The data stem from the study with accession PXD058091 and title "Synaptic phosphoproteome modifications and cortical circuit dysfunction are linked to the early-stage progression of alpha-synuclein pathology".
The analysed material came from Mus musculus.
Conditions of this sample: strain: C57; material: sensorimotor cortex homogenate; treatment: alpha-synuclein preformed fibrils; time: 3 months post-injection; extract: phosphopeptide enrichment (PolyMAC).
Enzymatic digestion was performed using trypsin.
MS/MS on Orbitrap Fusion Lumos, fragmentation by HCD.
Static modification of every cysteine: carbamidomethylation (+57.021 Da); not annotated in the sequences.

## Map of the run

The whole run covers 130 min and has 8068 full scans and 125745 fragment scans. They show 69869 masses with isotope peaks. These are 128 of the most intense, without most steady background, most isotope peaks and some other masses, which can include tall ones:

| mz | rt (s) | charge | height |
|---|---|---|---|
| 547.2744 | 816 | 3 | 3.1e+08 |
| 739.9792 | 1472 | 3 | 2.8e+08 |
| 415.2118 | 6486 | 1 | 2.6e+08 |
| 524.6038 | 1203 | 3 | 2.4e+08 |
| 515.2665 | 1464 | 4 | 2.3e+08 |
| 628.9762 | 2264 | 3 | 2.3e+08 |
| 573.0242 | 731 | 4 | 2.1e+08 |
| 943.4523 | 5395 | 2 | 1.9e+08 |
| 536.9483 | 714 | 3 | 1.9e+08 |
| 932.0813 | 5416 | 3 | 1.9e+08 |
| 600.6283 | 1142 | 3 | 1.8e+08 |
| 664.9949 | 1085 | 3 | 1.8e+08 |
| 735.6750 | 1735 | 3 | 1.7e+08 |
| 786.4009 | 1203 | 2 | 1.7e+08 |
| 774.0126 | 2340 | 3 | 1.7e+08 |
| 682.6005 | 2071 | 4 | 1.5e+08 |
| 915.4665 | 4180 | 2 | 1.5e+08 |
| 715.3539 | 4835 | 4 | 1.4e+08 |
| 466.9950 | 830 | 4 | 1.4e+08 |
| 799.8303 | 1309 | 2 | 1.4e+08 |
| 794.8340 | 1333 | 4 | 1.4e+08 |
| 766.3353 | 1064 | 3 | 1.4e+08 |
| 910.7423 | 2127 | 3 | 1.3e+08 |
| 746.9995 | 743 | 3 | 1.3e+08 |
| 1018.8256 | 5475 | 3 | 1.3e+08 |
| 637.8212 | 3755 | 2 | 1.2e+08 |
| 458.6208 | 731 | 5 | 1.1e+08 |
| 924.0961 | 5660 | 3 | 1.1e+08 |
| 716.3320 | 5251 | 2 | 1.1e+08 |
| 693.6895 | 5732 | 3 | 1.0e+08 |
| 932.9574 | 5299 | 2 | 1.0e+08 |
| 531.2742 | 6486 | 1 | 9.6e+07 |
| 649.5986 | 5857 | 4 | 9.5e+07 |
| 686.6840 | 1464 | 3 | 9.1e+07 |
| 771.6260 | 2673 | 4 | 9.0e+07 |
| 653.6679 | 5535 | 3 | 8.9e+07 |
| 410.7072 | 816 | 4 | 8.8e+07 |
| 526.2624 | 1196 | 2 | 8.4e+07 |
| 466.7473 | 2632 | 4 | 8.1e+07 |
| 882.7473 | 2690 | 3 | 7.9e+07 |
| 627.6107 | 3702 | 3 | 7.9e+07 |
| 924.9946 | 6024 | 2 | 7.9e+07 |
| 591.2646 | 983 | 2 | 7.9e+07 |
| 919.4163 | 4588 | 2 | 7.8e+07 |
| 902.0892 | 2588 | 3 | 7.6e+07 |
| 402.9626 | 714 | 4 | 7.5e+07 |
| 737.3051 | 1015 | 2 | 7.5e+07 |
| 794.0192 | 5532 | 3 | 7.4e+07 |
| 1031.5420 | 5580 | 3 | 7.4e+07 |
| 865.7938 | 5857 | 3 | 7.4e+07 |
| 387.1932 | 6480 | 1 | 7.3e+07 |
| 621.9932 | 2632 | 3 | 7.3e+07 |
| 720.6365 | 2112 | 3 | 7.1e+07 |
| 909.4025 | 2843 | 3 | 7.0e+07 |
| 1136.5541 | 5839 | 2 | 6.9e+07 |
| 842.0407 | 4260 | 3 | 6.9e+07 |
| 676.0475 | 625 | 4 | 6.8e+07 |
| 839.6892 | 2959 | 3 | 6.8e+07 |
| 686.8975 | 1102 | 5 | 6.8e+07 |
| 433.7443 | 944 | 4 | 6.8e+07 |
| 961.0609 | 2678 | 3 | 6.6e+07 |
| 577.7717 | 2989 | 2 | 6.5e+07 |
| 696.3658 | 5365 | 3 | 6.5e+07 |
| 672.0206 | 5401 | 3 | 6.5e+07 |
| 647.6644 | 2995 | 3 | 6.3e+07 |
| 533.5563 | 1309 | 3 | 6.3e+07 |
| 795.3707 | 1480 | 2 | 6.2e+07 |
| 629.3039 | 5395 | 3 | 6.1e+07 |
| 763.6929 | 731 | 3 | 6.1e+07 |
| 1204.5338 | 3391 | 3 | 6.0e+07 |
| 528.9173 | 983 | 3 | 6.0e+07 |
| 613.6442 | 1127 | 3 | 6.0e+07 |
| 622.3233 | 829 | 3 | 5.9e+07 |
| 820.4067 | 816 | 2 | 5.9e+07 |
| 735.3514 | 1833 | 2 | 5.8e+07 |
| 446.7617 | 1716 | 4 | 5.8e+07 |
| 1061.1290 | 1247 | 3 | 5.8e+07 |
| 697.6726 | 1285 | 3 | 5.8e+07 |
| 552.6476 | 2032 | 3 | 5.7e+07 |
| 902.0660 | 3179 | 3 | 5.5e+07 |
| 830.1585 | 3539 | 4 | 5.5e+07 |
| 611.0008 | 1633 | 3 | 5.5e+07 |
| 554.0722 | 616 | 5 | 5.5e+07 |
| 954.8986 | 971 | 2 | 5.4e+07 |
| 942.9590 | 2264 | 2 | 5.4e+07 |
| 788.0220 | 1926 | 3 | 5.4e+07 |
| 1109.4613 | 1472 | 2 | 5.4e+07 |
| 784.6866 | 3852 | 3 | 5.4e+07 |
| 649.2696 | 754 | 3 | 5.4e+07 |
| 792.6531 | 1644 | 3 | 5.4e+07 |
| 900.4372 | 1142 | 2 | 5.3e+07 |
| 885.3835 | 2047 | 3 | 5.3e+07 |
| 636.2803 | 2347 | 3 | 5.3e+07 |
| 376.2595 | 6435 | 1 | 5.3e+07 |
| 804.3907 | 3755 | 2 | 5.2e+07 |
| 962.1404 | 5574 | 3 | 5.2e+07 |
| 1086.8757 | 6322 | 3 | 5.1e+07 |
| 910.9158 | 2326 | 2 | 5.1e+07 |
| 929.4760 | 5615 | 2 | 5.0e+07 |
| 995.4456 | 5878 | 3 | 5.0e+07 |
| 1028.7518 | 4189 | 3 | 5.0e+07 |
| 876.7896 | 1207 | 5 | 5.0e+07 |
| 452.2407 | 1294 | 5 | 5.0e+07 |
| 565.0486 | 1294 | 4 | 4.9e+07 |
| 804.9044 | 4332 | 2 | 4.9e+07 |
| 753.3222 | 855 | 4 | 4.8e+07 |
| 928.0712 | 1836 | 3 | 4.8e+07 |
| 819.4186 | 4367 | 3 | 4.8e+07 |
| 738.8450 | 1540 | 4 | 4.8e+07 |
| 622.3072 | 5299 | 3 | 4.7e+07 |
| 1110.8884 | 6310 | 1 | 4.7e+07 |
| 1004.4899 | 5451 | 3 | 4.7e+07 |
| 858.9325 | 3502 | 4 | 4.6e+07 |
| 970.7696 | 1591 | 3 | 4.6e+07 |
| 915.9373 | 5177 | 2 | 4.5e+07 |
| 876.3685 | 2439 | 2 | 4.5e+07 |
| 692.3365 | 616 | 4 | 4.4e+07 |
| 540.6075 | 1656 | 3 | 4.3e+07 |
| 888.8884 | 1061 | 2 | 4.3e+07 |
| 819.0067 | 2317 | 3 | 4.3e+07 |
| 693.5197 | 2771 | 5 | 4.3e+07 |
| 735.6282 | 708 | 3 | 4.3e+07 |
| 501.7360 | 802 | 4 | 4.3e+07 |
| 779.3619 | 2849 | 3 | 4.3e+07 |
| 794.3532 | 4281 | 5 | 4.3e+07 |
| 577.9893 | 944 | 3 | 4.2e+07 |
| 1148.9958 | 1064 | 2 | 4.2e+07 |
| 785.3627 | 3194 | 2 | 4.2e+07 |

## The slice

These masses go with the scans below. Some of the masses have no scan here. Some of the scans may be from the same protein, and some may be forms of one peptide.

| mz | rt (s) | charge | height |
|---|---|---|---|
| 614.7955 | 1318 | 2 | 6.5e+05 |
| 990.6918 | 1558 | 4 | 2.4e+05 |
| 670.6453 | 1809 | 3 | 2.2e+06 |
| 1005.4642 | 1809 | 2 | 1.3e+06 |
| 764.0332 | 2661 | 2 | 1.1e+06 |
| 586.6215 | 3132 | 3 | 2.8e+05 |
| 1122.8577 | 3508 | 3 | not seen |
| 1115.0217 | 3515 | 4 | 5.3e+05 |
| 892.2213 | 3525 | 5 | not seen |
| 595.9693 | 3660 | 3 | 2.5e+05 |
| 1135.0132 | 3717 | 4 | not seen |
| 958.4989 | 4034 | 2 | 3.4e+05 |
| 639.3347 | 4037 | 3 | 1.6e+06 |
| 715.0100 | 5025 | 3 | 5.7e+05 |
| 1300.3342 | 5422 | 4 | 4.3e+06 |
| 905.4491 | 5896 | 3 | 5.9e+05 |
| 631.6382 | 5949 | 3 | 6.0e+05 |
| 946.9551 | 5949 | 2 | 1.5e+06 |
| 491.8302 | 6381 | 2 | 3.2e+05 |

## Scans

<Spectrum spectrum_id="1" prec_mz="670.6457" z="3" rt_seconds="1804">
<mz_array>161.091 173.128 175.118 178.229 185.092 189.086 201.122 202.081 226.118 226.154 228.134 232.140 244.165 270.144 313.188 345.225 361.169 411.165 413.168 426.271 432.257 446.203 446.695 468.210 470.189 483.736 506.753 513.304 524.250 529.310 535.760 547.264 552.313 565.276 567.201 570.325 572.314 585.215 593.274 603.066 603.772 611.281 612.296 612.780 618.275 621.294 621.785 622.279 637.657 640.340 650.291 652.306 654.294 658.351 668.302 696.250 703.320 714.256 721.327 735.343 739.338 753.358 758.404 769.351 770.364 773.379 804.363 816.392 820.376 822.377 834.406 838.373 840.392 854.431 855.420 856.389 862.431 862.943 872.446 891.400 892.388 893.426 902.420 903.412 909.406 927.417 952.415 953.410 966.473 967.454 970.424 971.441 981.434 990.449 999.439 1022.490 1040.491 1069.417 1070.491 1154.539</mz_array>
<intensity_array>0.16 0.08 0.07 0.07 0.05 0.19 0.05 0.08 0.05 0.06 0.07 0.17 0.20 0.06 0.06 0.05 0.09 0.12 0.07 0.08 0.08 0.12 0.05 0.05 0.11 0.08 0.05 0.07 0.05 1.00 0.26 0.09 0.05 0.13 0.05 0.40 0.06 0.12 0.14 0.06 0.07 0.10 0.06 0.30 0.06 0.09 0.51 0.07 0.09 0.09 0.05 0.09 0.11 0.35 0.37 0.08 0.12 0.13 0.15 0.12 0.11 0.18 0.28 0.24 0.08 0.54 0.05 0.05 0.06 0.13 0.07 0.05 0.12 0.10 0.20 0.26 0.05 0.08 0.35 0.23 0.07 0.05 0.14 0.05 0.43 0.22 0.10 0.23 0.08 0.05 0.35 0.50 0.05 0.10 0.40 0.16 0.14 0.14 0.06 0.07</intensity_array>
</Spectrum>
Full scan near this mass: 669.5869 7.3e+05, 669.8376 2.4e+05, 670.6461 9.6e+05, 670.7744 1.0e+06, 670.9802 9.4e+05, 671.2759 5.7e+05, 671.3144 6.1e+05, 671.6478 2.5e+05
Interpretation: STPSHGSVSSLNSTGSLS[Phospho]PK
Confidence: very strong
Other possibilities: none
From: Epidermal growth factor receptor substrate 15-like 1 (Eps15l1, Q60902)
Explained peaks: 161.091 a2, 173.128 int SL-CO, 185.092 int PS, 189.086 b2, 201.122 int SL, 202.081 int NS, 226.154 y2-H2O, 228.134 int LN, 244.165 y2, 313.188 y3-H3PO4, 411.165 y3, 426.271 y4-H3PO4, 513.304 y5-H3PO4, 524.250 y4, 565.276 int PSHGSV, 570.325 y6-H3PO4, 593.274 y5-H2O, 611.281 y5, 612.296 b13-H2O(2+), 612.780 b13-NH3(2+), 621.294 b13(2+), 650.291 y6-H2O, 654.294 b7, 668.302 y6, 735.343 b8-H2O, 753.358 b8, 758.404 y8-H3PO4, 769.351 y7, 822.377 b9-H2O, 838.373 y8-H2O, 840.392 b9, 856.389 y8, 862.431 y18-H3PO4(2+), 872.446 y9-H3PO4, 902.420 y18-H2O(2+), 909.406 b10-H2O, 927.417 b10, 952.415 y9-H2O, 953.410 y9-NH3, 970.424 y9, 1022.490 b11-H2O, 1040.491 b11, 1154.539 b12

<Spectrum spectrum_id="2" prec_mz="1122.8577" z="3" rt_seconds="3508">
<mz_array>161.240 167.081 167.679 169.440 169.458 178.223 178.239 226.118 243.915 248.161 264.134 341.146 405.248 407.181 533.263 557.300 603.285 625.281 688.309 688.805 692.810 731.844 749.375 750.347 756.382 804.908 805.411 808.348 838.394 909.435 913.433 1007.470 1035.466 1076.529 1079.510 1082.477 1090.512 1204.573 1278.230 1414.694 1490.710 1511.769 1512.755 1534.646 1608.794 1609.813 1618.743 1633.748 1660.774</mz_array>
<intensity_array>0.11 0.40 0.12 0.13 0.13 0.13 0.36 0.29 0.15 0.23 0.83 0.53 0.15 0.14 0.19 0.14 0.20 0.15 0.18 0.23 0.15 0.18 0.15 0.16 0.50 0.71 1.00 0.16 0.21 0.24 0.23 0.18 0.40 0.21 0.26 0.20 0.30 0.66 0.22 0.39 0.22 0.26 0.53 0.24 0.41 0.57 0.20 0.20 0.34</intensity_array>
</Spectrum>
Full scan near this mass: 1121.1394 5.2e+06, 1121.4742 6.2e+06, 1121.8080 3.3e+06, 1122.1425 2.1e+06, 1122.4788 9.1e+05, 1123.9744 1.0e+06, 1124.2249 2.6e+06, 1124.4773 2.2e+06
Interpretation: TS[Phospho]PGEERGPWPQDLQPPPLPGHHKDEQEK
Confidence: moderate
Other possibilities: T[Phospho]SPGEERGPWPQDLQPPPLPGHHKDEQEK - very weak
From: Spectrin beta chain (Sptb, Q3UGX2)
Explained peaks (best match): 341.146 int PQD, 405.248 int PPPL, 533.263 y4, 756.382 y13(2+), 804.908 y14(2+), 805.411 y14(2+) 13C, 913.433 y7, 1079.510 b10-H3PO4, 1090.512 y9-NH3, 1204.573 y10, 1414.694 y12, 1511.769 y13, 1608.794 y14, 1660.774 b15-H3PO4

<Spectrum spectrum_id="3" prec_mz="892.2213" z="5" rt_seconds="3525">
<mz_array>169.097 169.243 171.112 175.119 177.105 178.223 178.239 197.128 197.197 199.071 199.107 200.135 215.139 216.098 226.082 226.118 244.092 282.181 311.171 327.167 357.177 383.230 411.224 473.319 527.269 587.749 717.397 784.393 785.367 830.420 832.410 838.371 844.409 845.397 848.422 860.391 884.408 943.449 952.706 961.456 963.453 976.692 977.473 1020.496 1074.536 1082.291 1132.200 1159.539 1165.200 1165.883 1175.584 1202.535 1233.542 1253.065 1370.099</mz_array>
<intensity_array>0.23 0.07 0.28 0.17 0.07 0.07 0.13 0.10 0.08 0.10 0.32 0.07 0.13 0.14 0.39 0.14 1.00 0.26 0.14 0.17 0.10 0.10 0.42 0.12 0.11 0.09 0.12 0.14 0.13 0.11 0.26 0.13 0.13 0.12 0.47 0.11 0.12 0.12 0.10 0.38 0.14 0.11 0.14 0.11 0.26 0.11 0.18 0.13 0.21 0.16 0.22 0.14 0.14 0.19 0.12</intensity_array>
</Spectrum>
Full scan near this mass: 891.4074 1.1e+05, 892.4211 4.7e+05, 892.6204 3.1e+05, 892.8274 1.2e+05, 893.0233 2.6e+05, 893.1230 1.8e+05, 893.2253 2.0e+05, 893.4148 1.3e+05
Interpretation: ENIPT[Phospho]PALEPQTTVIHNPDGNKESTESSNTTIEDEDVKAR
Confidence: very weak
Other possibilities: ENIPTPALEPQTTVIHNPDGNKES[Phospho]TESSNTTIEDEDVKAR - very weak; ENIPTPALEPQTTVIHNPDGNKESTES[Phospho]SNTTIEDEDVKAR - very weak; ENIPTPALEPQTTVIHNPDGNKESTESS[Phospho]NTTIEDEDVKAR - very weak
From: Isoform 4 of Calcium/calmodulin-dependent protein kinase type II subunit delta (Camk2d, Q6PHZ2-5), if the peptide is right
Explained peaks (best match): 175.119 y1, 216.098 a2, 226.082 b2-H2O, 244.092 b2, 282.181 int PAL, 327.167 int PQT, 357.177 b3, 411.224 int PALE, 473.319 y4, 717.397 y6, 832.410 y7, 943.449 y8-H2O, 961.456 y8, 1074.536 y9, 1175.584 y10, 1253.065 y23-NH3(2+)

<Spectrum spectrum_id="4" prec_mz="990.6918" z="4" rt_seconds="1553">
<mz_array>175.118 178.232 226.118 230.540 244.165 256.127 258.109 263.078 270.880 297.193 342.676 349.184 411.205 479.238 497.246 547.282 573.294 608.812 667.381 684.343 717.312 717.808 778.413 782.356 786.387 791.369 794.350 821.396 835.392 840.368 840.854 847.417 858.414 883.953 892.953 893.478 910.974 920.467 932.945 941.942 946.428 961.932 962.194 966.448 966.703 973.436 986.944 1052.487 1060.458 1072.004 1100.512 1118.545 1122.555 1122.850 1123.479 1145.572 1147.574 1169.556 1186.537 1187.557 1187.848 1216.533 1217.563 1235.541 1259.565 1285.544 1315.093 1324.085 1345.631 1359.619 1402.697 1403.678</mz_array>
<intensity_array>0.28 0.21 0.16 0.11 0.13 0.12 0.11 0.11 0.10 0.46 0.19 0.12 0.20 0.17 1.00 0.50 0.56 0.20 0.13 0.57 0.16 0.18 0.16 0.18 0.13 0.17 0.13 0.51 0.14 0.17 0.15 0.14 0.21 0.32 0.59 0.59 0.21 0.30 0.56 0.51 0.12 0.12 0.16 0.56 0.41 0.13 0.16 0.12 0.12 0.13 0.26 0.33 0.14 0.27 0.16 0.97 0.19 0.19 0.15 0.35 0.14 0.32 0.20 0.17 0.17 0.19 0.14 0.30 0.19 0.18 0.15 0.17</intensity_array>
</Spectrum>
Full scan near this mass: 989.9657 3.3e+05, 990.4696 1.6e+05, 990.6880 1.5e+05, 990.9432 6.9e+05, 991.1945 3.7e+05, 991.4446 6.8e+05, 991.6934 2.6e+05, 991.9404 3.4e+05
Interpretation: ERQT[Phospho]PERPTEEPGPQEEEGETAGEAPQVHHAATER
Confidence: strong
Other possibilities: none
From: Spectrin beta chain (Sptb, Q3UGX2)
Explained peaks: 175.118 y1, 258.109 int AGE, 342.676 y6(2+), 411.205 y7(2+), 497.246 b4-H3PO4, 547.282 y5, 573.294 y10(2+), 608.812 y11(2+), 684.343 y6, 717.312 b11(2+), 717.808 b11(2+) 13C, 794.350 b13(2+), 821.396 y7, 920.467 y8, 986.944 b17-H3PO4(2+), 1145.572 y10, 1402.697 y13

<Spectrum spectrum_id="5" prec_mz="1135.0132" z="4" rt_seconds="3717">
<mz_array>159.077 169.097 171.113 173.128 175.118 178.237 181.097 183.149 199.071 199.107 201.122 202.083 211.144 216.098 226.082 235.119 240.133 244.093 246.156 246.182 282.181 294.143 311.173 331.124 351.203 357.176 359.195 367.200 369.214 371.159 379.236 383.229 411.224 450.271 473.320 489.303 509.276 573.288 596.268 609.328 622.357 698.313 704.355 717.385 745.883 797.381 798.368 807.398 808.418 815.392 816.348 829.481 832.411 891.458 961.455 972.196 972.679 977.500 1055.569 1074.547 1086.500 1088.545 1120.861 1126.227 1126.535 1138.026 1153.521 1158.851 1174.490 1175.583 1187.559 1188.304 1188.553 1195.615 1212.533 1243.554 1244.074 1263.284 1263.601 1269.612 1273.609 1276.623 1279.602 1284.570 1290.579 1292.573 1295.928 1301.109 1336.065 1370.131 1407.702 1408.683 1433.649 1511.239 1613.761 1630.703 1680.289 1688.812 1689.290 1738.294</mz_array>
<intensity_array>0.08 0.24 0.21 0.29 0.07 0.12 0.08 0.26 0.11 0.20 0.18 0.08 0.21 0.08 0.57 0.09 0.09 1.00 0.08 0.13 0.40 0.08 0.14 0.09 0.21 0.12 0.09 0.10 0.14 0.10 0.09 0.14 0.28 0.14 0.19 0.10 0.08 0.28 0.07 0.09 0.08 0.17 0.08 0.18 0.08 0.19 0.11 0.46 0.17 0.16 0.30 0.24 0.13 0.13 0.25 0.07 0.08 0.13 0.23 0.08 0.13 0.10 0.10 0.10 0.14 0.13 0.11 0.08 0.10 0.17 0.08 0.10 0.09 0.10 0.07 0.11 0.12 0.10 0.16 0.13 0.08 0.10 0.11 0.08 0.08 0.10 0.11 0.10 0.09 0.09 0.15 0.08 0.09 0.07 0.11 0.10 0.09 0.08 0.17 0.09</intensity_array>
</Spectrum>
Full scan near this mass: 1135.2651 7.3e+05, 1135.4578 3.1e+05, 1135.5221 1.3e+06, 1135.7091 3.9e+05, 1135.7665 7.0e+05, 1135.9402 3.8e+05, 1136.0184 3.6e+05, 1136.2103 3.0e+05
Interpretation: ENIPT[Phospho]PALEPQTT[Phospho]VIHNPDGNKESTESSNTTIEDEDVKAR
Confidence: very weak
Other possibilities: ENIPT[Phospho]PALEPQT[Phospho]TVIHNPDGNKESTESSNTTIEDEDVKAR - very weak; ENIPT[Phospho]PALEPQTTVIHNPDGNKES[Phospho]TESSNTTIEDEDVKAR - very weak; ENIPT[Phospho]PALEPQTTVIHNPDGNKESTES[Phospho]SNTTIEDEDVKAR - very weak
From: Isoform 4 of Calcium/calmodulin-dependent protein kinase type II subunit delta (Camk2d, Q6PHZ2-5), if the peptide is right
Explained peaks (best match): 175.118 y1, 216.098 a2, 226.082 b2-H2O, 244.093 b2, 246.156 y2, 282.181 int PAL, 357.176 b3, 359.195 y6(2+), 411.224 int PALE, 473.320 y4, 717.385 y6, 815.392 y7-NH3, 832.411 y7, 961.455 y8, 1074.547 y9, 1175.583 y10, 1276.623 y11, 1279.602 b23-H3PO4(2+), 1738.294 y31-NH3(2+)

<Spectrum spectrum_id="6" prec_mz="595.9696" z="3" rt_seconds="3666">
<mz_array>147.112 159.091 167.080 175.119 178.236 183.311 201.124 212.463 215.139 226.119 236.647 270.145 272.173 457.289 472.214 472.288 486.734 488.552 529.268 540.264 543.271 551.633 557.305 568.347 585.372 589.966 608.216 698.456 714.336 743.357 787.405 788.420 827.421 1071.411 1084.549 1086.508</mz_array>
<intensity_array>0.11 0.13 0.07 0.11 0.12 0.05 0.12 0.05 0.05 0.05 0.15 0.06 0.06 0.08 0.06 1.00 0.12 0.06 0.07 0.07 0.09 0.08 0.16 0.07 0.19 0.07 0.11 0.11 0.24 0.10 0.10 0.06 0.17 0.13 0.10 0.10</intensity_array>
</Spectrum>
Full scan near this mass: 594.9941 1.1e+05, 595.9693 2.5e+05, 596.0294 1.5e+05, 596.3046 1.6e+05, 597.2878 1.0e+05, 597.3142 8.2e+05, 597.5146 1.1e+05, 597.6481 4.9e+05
Interpretation: QPAS[Phospho]LHGSTELLPLSR
Confidence: weak
Other possibilities: QPASLHGS[Phospho]TELLPLSR - very weak; QPASLHGST[Phospho]ELLPLSR - very weak
From: Rab GTPase-binding effector protein 2 (Rabep2, Q91WG2)
Explained peaks (best match): 175.119 y1, 201.124 int LS, 226.119 b2, 236.647 y4(2+), 472.288 y4, 568.347 y5-NH3, 585.372 y5, 589.966 parent-H2O(3+), 698.456 y6, 1071.411 b10-NH3

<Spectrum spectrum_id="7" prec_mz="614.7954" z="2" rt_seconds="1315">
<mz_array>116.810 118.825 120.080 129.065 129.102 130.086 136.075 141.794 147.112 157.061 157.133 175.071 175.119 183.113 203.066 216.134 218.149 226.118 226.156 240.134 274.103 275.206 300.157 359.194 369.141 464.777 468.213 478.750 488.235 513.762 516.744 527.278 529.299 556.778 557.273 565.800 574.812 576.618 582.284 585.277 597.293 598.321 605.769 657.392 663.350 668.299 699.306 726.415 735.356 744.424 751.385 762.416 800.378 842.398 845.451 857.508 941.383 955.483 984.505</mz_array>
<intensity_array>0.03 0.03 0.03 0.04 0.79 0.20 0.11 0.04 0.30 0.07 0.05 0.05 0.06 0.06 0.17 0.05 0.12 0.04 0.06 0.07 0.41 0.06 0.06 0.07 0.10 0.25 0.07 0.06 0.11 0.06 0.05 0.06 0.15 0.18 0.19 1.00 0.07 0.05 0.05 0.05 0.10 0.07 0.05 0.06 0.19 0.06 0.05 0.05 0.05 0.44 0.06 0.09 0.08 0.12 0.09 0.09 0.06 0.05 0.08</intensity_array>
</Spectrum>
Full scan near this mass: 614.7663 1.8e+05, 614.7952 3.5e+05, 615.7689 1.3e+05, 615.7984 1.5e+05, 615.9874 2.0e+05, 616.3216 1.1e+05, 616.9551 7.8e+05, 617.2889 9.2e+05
Interpretation: SDAISKS[Phospho]ELAK
Confidence: very strong
Other possibilities: none
From: Septin-6 (Septin6, Q9R1T4)
Explained peaks: 129.102 y1-H2O, 130.086 y1-NH3, 147.112 y1, 175.071 a2, 203.066 b2, 216.134 int SK, 218.149 y2, 274.103 b3, 464.777 y9-H3PO4(2+), 513.762 y9(2+), 529.299 y5-H3PO4, 565.800 parent-H3PO4(2+), 657.392 y6-H3PO4, 744.424 y7-H3PO4, 800.378 b8-H3PO4, 842.398 y7, 857.508 y8-H3PO4, 955.483 y8, 984.505 b10-H3PO4

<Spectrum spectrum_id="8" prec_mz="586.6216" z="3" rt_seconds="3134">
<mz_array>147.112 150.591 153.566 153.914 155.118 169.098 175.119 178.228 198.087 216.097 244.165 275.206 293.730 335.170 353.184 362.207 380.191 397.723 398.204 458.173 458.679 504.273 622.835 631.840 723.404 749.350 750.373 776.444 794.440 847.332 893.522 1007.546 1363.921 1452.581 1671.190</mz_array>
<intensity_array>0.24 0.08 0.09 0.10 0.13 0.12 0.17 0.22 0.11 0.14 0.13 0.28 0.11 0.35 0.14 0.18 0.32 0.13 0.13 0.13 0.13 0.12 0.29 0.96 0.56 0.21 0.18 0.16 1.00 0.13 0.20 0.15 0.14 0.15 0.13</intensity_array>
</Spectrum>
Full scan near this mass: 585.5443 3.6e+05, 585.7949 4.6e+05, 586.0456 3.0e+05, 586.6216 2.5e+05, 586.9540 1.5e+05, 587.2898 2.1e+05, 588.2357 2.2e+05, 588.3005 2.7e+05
Interpretation: QSS[Phospho]LPGTGGVASDFVKK
Confidence: moderate
Other possibilities: QS[Phospho]SLPGTGGVASDFVKK - very weak
From: Serine/threonine-protein kinase WNK2 (Wnk2, Q3UH66)
Explained peaks (best match): 147.112 y1, 198.087 b2-H2O, 216.097 b2, 275.206 y2, 362.207 y6(2+), 397.723 y7(2+), 398.204 b4-H3PO4, 504.273 y10(2+), 622.835 y13-H2O(2+), 631.840 y13(2+), 723.404 y6, 794.440 y7, 847.332 b9-H2O, 1007.546 y10

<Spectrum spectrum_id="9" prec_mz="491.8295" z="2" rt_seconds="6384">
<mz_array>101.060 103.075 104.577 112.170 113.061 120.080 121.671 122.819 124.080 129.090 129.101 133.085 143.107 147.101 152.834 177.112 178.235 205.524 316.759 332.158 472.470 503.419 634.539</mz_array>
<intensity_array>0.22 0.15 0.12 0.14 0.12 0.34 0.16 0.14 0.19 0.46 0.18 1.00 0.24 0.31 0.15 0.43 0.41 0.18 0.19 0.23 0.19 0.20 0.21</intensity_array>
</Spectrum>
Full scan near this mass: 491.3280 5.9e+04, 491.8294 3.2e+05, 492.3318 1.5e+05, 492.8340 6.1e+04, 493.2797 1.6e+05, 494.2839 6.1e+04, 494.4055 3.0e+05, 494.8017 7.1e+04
Interpretation: KPKRNVLK
Confidence: weak
Other possibilities: none
From: Fanconi anemia group M protein homolog (Fancm, Q8BGE5), if the peptide is right
Explained peaks: 129.101 y1-H2O

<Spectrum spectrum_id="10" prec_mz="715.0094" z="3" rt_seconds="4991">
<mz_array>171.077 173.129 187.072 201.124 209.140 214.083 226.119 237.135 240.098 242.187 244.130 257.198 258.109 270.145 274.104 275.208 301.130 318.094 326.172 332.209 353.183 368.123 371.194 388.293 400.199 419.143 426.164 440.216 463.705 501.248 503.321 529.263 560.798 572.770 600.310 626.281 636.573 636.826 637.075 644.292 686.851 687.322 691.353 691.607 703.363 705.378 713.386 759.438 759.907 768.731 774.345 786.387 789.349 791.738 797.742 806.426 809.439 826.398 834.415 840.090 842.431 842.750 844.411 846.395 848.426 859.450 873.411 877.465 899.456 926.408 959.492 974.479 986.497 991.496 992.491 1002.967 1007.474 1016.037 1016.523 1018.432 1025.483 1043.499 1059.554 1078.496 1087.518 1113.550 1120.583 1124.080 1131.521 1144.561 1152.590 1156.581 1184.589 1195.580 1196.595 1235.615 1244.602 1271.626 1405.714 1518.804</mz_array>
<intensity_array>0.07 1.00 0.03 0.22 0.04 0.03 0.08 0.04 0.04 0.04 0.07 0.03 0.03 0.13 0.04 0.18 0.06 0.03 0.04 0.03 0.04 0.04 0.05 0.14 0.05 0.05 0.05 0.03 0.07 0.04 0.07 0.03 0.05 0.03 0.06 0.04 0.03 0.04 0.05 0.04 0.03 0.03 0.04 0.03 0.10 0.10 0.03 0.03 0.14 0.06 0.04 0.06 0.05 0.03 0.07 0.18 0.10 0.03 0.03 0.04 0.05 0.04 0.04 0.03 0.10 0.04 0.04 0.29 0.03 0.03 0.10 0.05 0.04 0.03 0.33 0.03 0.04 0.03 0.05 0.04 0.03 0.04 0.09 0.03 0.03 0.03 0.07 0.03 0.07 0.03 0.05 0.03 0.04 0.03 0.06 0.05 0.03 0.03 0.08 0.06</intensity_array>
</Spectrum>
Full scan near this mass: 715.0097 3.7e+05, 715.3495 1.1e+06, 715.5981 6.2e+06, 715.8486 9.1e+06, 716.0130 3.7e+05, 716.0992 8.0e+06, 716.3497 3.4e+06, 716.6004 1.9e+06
Interpretation: [Formyl]-TQLSQAINDSEMRAIYM[Oxidation]K
Confidence: very weak
Other possibilities: [Formyl]-TQLSQAINDSEM[Oxidation]RAIYMK - very weak
From: Fanconi anemia group M protein homolog (Fancm, Q8BGE5), if the peptide is right
Explained peaks (best match): 240.098 b2-H2O, 258.109 b2, 353.183 b3-H2O, 371.194 b3, 440.216 b4-H2O, 529.263 y8(2+), 572.770 y9(2+), 687.322 y11(2+), 1007.474 y17(2+), 1144.561 y9, 1195.580 y10-CH4SO

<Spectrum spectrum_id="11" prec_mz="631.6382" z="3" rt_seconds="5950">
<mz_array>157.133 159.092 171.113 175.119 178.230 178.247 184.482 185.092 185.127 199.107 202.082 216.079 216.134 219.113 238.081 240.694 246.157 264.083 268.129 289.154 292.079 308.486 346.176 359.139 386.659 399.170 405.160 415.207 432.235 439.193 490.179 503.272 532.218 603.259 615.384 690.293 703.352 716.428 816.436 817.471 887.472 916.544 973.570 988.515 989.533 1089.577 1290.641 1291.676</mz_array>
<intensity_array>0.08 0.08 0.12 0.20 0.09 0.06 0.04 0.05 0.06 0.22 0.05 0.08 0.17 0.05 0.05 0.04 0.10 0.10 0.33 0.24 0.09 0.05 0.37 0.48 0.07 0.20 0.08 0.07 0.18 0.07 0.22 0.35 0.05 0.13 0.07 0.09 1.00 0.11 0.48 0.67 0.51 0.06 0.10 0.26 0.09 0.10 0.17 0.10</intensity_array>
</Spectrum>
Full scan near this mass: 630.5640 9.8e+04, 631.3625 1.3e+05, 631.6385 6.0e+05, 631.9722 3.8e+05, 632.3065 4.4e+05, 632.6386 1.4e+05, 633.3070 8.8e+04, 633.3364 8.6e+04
Interpretation: [Formyl]-AVCMLSNTTAIAEAWAR
Confidence: strong
Other possibilities: none
From: Tubulin alpha-1B chain (Tuba1b, P05213) (or a close relative)
Explained peaks: 157.133 int AI-CO, 159.092 imm. W, 171.113 a2, 175.119 y1, 185.127 int AI, 199.107 b2, 202.082 int SN, 246.157 y2, 264.083 int CM-CO, 292.079 int CM, 359.139 b3, 405.160 int CML, 415.207 y3-NH3, 432.235 y3, 490.179 b4, 503.272 y4, 603.259 b5, 690.293 b6, 703.352 y6, 816.436 y7, 887.472 y8, 988.515 y9, 1089.577 y10, 1290.641 y12

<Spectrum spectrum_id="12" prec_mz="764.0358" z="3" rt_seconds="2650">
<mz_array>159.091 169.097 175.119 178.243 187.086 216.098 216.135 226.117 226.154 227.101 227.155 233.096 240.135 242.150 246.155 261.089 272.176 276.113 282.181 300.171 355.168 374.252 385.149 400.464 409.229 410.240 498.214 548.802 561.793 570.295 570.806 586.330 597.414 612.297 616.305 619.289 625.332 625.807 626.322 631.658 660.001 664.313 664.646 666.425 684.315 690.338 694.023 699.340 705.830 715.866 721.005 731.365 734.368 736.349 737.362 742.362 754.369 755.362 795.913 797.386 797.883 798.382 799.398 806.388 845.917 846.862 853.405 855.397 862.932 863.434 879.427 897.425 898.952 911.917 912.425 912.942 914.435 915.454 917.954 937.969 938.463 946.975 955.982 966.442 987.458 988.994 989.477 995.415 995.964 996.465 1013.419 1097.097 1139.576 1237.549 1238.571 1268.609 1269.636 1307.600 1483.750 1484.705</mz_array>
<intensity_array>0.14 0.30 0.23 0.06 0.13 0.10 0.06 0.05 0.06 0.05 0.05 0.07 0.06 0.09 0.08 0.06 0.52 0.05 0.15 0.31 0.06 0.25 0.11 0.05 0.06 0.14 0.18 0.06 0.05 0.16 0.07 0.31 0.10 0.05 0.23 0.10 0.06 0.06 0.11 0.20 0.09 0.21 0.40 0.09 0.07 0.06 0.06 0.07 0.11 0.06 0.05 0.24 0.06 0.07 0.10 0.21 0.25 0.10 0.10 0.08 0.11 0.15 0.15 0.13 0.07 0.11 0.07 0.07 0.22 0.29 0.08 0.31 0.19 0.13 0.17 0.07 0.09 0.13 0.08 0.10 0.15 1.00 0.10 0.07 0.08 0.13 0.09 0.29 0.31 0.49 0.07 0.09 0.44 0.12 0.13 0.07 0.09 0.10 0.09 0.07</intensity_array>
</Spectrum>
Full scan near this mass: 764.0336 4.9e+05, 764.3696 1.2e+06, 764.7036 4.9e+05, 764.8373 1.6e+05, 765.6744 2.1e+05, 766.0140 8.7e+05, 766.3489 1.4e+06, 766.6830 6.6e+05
Interpretation: IWPALQSQEPKDSGS[Phospho]PDKAR
Confidence: moderate
Other possibilities: IWPALQSQEPKDS[Phospho]GSPDKAR - very weak
From: Serine/threonine-protein kinase WNK2 (Wnk2, Q3UH66)
Explained peaks (best match): 159.091 imm. W, 175.119 y1, 246.155 y2, 272.176 a2, 282.181 int PAL, 300.171 b2, 374.252 y3, 410.240 int PALQ, 570.295 y11-H3PO4(2+), 586.330 y5, 619.289 y11(2+), 625.332 int PALQSQ, 664.313 y18(3+), 664.646 y18(3+) 13C, 731.365 parent-H3PO4(3+), 742.362 y14-H3PO4(2+), 799.398 y8-H3PO4, 806.388 y15-H3PO4(2+), 846.862 y15-NH3(2+), 862.932 y16-H3PO4(2+), 863.434 y16-H3PO4(2+) 13C, 911.917 y16(2+), 912.425 y16(2+) 13C, 914.435 y9-H3PO4, 946.975 y18-H3PO4(2+), 987.458 y18-NH3(2+), 995.964 y18(2+), 996.465 y18(2+) 13C, 1139.576 y11-H3PO4, 1237.549 y11, 1268.609 y12-H3PO4

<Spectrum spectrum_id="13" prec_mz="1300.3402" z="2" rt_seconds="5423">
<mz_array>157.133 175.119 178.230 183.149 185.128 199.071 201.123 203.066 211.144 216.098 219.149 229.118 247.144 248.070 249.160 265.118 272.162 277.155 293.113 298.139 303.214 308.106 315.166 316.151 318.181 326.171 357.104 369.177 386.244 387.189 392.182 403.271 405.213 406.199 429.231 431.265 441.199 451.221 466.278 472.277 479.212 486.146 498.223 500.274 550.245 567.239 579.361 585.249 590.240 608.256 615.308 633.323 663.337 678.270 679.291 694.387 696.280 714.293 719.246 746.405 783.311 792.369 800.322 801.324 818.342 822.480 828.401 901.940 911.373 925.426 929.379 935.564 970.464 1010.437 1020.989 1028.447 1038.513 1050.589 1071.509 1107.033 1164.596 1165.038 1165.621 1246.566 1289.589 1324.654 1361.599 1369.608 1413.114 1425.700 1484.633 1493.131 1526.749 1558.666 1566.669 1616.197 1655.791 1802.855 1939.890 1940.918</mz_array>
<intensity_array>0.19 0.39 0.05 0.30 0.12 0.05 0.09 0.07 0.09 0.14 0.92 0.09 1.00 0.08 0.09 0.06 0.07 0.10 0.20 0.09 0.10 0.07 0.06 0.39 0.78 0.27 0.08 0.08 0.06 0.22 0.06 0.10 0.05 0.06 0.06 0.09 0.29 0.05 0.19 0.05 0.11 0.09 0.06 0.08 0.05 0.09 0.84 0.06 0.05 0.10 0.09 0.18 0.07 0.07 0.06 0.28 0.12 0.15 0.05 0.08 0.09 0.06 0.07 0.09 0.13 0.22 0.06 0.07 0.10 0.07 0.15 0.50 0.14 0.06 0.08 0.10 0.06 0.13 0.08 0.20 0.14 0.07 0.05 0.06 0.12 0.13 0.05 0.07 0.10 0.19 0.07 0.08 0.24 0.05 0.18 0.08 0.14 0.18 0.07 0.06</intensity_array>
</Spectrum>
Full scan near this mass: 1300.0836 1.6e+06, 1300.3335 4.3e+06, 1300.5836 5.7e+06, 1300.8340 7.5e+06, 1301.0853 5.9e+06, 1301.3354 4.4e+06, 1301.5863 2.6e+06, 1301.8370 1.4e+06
Interpretation: unidentified

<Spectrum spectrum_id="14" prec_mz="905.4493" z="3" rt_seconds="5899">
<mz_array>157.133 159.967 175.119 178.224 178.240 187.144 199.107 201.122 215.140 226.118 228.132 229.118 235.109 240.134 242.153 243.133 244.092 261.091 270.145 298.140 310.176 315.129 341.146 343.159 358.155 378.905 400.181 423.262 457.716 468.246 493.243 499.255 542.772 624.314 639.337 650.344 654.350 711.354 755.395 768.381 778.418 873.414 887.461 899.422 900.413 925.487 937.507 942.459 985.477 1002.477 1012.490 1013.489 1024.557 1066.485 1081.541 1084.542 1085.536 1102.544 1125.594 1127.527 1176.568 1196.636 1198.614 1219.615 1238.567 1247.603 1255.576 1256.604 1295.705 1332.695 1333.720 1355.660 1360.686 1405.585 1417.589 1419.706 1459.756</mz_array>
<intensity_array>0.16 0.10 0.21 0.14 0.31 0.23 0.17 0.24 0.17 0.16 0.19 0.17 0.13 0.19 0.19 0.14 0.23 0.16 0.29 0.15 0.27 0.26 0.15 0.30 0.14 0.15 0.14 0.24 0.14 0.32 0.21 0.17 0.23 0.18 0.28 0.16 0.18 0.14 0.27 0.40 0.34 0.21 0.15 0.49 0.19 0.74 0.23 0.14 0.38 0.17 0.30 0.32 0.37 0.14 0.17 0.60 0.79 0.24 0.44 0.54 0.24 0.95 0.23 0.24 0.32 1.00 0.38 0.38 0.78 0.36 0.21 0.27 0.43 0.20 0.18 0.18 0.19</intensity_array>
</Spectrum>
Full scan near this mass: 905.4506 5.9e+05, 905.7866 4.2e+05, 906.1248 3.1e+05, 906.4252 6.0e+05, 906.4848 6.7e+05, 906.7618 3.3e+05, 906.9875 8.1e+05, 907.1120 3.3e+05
Interpretation: APTLEAMRDVYIVQDLMETDLYK
Confidence: very strong
Other possibilities: none
From: Mitogen-activated protein kinase 3 (Mapk3, Q63844)
Explained peaks: 242.153 a3, 270.145 b3, 310.176 y2, 343.159 int VQD, 423.262 y3, 493.243 b9(2+), 542.772 b10(2+), 624.314 b11(2+), 639.337 y5, 768.381 y6, 899.422 y7, 985.477 b9, 1012.490 y8, 1013.489 y8 13C, 1084.542 b10, 1127.527 y9, 1219.615 a11, 1238.567 y10-NH3, 1247.603 b11, 1255.576 y10, 1332.695 a12, 1360.686 b12, 1459.756 b13
Probably mixed in: ADQELMTYSHDNIICGITSVSFSK, charge 3, m/z 906.09; its peaks: 315.129 b3, 468.246 y4, 654.350 y6, 755.395 y7, 1085.536 y10, 1198.614 y11

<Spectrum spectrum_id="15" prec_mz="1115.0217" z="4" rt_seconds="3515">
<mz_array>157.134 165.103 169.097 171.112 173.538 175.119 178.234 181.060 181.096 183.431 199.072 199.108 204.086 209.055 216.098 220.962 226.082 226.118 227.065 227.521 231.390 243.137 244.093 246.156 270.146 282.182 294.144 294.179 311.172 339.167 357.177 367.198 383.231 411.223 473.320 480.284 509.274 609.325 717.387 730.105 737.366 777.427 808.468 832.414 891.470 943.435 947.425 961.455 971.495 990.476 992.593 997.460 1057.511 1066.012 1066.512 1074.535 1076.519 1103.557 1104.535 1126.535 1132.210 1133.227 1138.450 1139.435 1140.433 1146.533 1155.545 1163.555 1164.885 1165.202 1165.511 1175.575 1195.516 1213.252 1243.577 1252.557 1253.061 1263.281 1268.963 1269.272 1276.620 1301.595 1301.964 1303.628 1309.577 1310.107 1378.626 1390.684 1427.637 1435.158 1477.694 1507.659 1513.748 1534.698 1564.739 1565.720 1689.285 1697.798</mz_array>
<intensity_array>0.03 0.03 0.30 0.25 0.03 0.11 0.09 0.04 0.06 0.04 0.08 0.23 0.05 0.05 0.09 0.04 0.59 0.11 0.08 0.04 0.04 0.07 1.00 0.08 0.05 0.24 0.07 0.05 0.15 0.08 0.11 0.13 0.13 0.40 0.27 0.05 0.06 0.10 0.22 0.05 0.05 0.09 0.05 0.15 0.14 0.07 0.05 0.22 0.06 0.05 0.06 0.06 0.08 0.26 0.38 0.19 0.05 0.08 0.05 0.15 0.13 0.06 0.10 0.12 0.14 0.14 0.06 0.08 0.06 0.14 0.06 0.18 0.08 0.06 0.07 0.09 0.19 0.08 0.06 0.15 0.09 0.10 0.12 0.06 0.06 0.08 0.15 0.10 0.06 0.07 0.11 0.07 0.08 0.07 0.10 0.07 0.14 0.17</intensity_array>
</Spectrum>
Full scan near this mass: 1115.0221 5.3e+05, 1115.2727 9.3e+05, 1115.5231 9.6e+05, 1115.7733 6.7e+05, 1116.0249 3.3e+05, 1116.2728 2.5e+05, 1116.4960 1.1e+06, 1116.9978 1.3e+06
Interpretation: ENIPTPALEPQTTVIHNPDGNKES[Phospho]TESSNTTIEDEDVKAR
Confidence: weak
Other possibilities: ENIPTPALEPQTTVIHNPDGNKEST[Phospho]ESSNTTIEDEDVKAR - very weak; ENIPTPALEPQTTVIHNPDGNKESTES[Phospho]SNTTIEDEDVKAR - very weak
From: Isoform 4 of Calcium/calmodulin-dependent protein kinase type II subunit delta (Camk2d, Q6PHZ2-5)
Explained peaks (best match): 169.097 int PA, 171.112 int PT-CO, 175.119 y1, 181.096 int PT-H2O, 199.108 int PT, 216.098 a2, 226.082 b2-H2O, 226.118 int PQ, 227.065 b2-NH3, 244.093 b2, 246.156 y2, 270.146 int TPA, 282.182 int PAL, 339.167 b3-H2O, 357.177 b3, 367.198 int PTPA, 383.231 int TPAL, 411.223 int PALE, 473.320 y4, 609.325 int PTPALE, 717.387 y6, 832.414 y7, 943.435 y8-H2O, 961.455 y8, 1057.511 y9-NH3, 1074.535 y9, 1146.533 y21-H3PO4(2+), 1175.575 y10, 1195.516 y21(2+), 1252.557 y23-H3PO4(2+), 1253.061 y23-H3PO4(2+) 13C, 1276.620 y11, 1301.595 y35(3+), 1309.577 y24-H3PO4(2+), 1390.684 y12, 1477.694 y13, 1534.698 y28-H3PO4(2+), 1564.739 y14, 1697.798 y31-H3PO4(2+)

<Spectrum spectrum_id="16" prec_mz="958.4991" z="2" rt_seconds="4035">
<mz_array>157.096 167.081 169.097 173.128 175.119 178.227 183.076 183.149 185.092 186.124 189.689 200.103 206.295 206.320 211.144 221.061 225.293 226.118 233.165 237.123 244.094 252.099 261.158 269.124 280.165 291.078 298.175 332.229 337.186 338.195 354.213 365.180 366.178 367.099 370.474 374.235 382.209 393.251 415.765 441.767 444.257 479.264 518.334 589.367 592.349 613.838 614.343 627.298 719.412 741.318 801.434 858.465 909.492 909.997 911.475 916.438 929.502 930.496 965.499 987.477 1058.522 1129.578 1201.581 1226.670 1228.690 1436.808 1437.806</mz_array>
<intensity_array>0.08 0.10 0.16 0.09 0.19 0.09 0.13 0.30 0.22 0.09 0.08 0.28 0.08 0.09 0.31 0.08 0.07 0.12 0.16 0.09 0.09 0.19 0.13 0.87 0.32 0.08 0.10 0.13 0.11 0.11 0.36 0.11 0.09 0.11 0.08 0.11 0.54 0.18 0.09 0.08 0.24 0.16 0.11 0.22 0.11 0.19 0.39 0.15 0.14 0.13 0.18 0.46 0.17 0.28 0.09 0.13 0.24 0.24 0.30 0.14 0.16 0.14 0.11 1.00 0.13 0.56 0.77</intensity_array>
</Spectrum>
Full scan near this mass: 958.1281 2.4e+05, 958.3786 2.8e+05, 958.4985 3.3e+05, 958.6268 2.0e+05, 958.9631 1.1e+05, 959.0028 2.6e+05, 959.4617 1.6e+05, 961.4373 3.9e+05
Interpretation: AQS[Phospho]LPLPSLAGPDASVGKK
Confidence: very strong
Other possibilities: none
From: Spectrin beta chain (Sptb, Q3UGX2)
Explained peaks: 157.096 int VG, 167.081 int PS-H2O, 183.076 b2-NH3, 183.149 int LP-CO, 185.092 int PS, 186.124 int GK, 200.103 b2, 211.144 int LP, 226.118 int AGP, 269.124 b3-H3PO4, 280.165 int LPS-H2O, 298.175 int LPS, 332.229 y3, 367.099 b3, 382.209 b4-H3PO4, 479.264 b5-H3PO4, 518.334 y5, 589.367 y6, 592.349 b6-H3PO4, 613.838 y13(2+), 801.434 y8, 858.465 y9, 929.502 y10, 987.477 b9, 1058.522 b10, 1226.670 y13, 1436.808 y15, 1437.806 y15 13C

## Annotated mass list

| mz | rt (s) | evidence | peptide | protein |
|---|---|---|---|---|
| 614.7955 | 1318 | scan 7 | SDAISKS[Phospho]ELAK | Septin6 |
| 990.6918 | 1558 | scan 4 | ERQT[Phospho]PERPTEEPGPQEEEGETAGEAPQVHHAATER | Sptb |
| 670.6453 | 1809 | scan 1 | STPSHGSVSSLNSTGSLS[Phospho]PK | Eps15l1 |
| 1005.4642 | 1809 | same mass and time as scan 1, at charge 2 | STPSHGSVSSLNSTGSLS[Phospho]PK | Eps15l1 |
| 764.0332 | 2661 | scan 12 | IWPALQSQEPKDSGS[Phospho]PDKAR (site uncertain) | Wnk2 |
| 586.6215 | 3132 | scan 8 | QSS[Phospho]LPGTGGVASDFVKK (site uncertain) | Wnk2 |
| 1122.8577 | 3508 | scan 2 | TS[Phospho]PGEERGPWPQDLQPPPLPGHHKDEQEK (site uncertain) | Sptb |
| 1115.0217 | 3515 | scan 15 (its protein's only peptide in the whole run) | ENIPTPALEPQTTVIHNPDGNKES[Phospho]TESSNTTIEDEDVKAR (site uncertain) | Camk2d (rests on one peptide) |
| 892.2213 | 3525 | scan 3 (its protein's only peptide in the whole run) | ENIPT[Phospho]PALEPQTTVIHNPDGNKESTESSNTTIEDEDVKAR (only a guess) | Camk2d, if the peptide is right (rests on one peptide) |
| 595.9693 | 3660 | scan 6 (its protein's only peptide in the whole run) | QPAS[Phospho]LHGSTELLPLSR (site uncertain) | Rabep2 (rests on one peptide) |
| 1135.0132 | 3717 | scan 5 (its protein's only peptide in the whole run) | ENIPT[Phospho]PALEPQTT[Phospho]VIHNPDGNKESTESSNTTIEDEDVKAR (only a guess) | Camk2d, if the peptide is right (rests on one peptide) |
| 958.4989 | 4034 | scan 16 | AQS[Phospho]LPLPSLAGPDASVGKK | Sptb |
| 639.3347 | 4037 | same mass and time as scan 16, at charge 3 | AQS[Phospho]LPLPSLAGPDASVGKK | Sptb |
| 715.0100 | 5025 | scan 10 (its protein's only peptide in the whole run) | [Formyl]-TQLSQAINDSEMRAIYM[Oxidation]K (only a guess) | Fancm, if the peptide is right (rests on one peptide) |
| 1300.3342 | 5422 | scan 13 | unknown | - |
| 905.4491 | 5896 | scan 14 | APTLEAMRDVYIVQDLMETDLYK | Mapk3 |
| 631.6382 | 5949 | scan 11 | [Formyl]-AVCMLSNTTAIAEAWAR | Tuba1b (or a close relative) |
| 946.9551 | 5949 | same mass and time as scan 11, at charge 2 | [Formyl]-AVCMLSNTTAIAEAWAR | Tuba1b (or a close relative) |
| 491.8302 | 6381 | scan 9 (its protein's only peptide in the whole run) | KPKRNVLK (uncertain) | Fancm, if the peptide is right (rests on one peptide) |

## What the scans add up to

- Scans 2, 4 and 16: 3 peptides of Spectrin beta chain (Sptb, Q3UGX2). These scans cover residues 2078-2141 and 2298-2316 of its 2329 residues.
- Scans 8 and 12: 2 peptides of Serine/threonine-protein kinase WNK2 (Wnk2, Q3UH66). These scans cover residues 546-565 and 1768-1784 of its 2149 residues.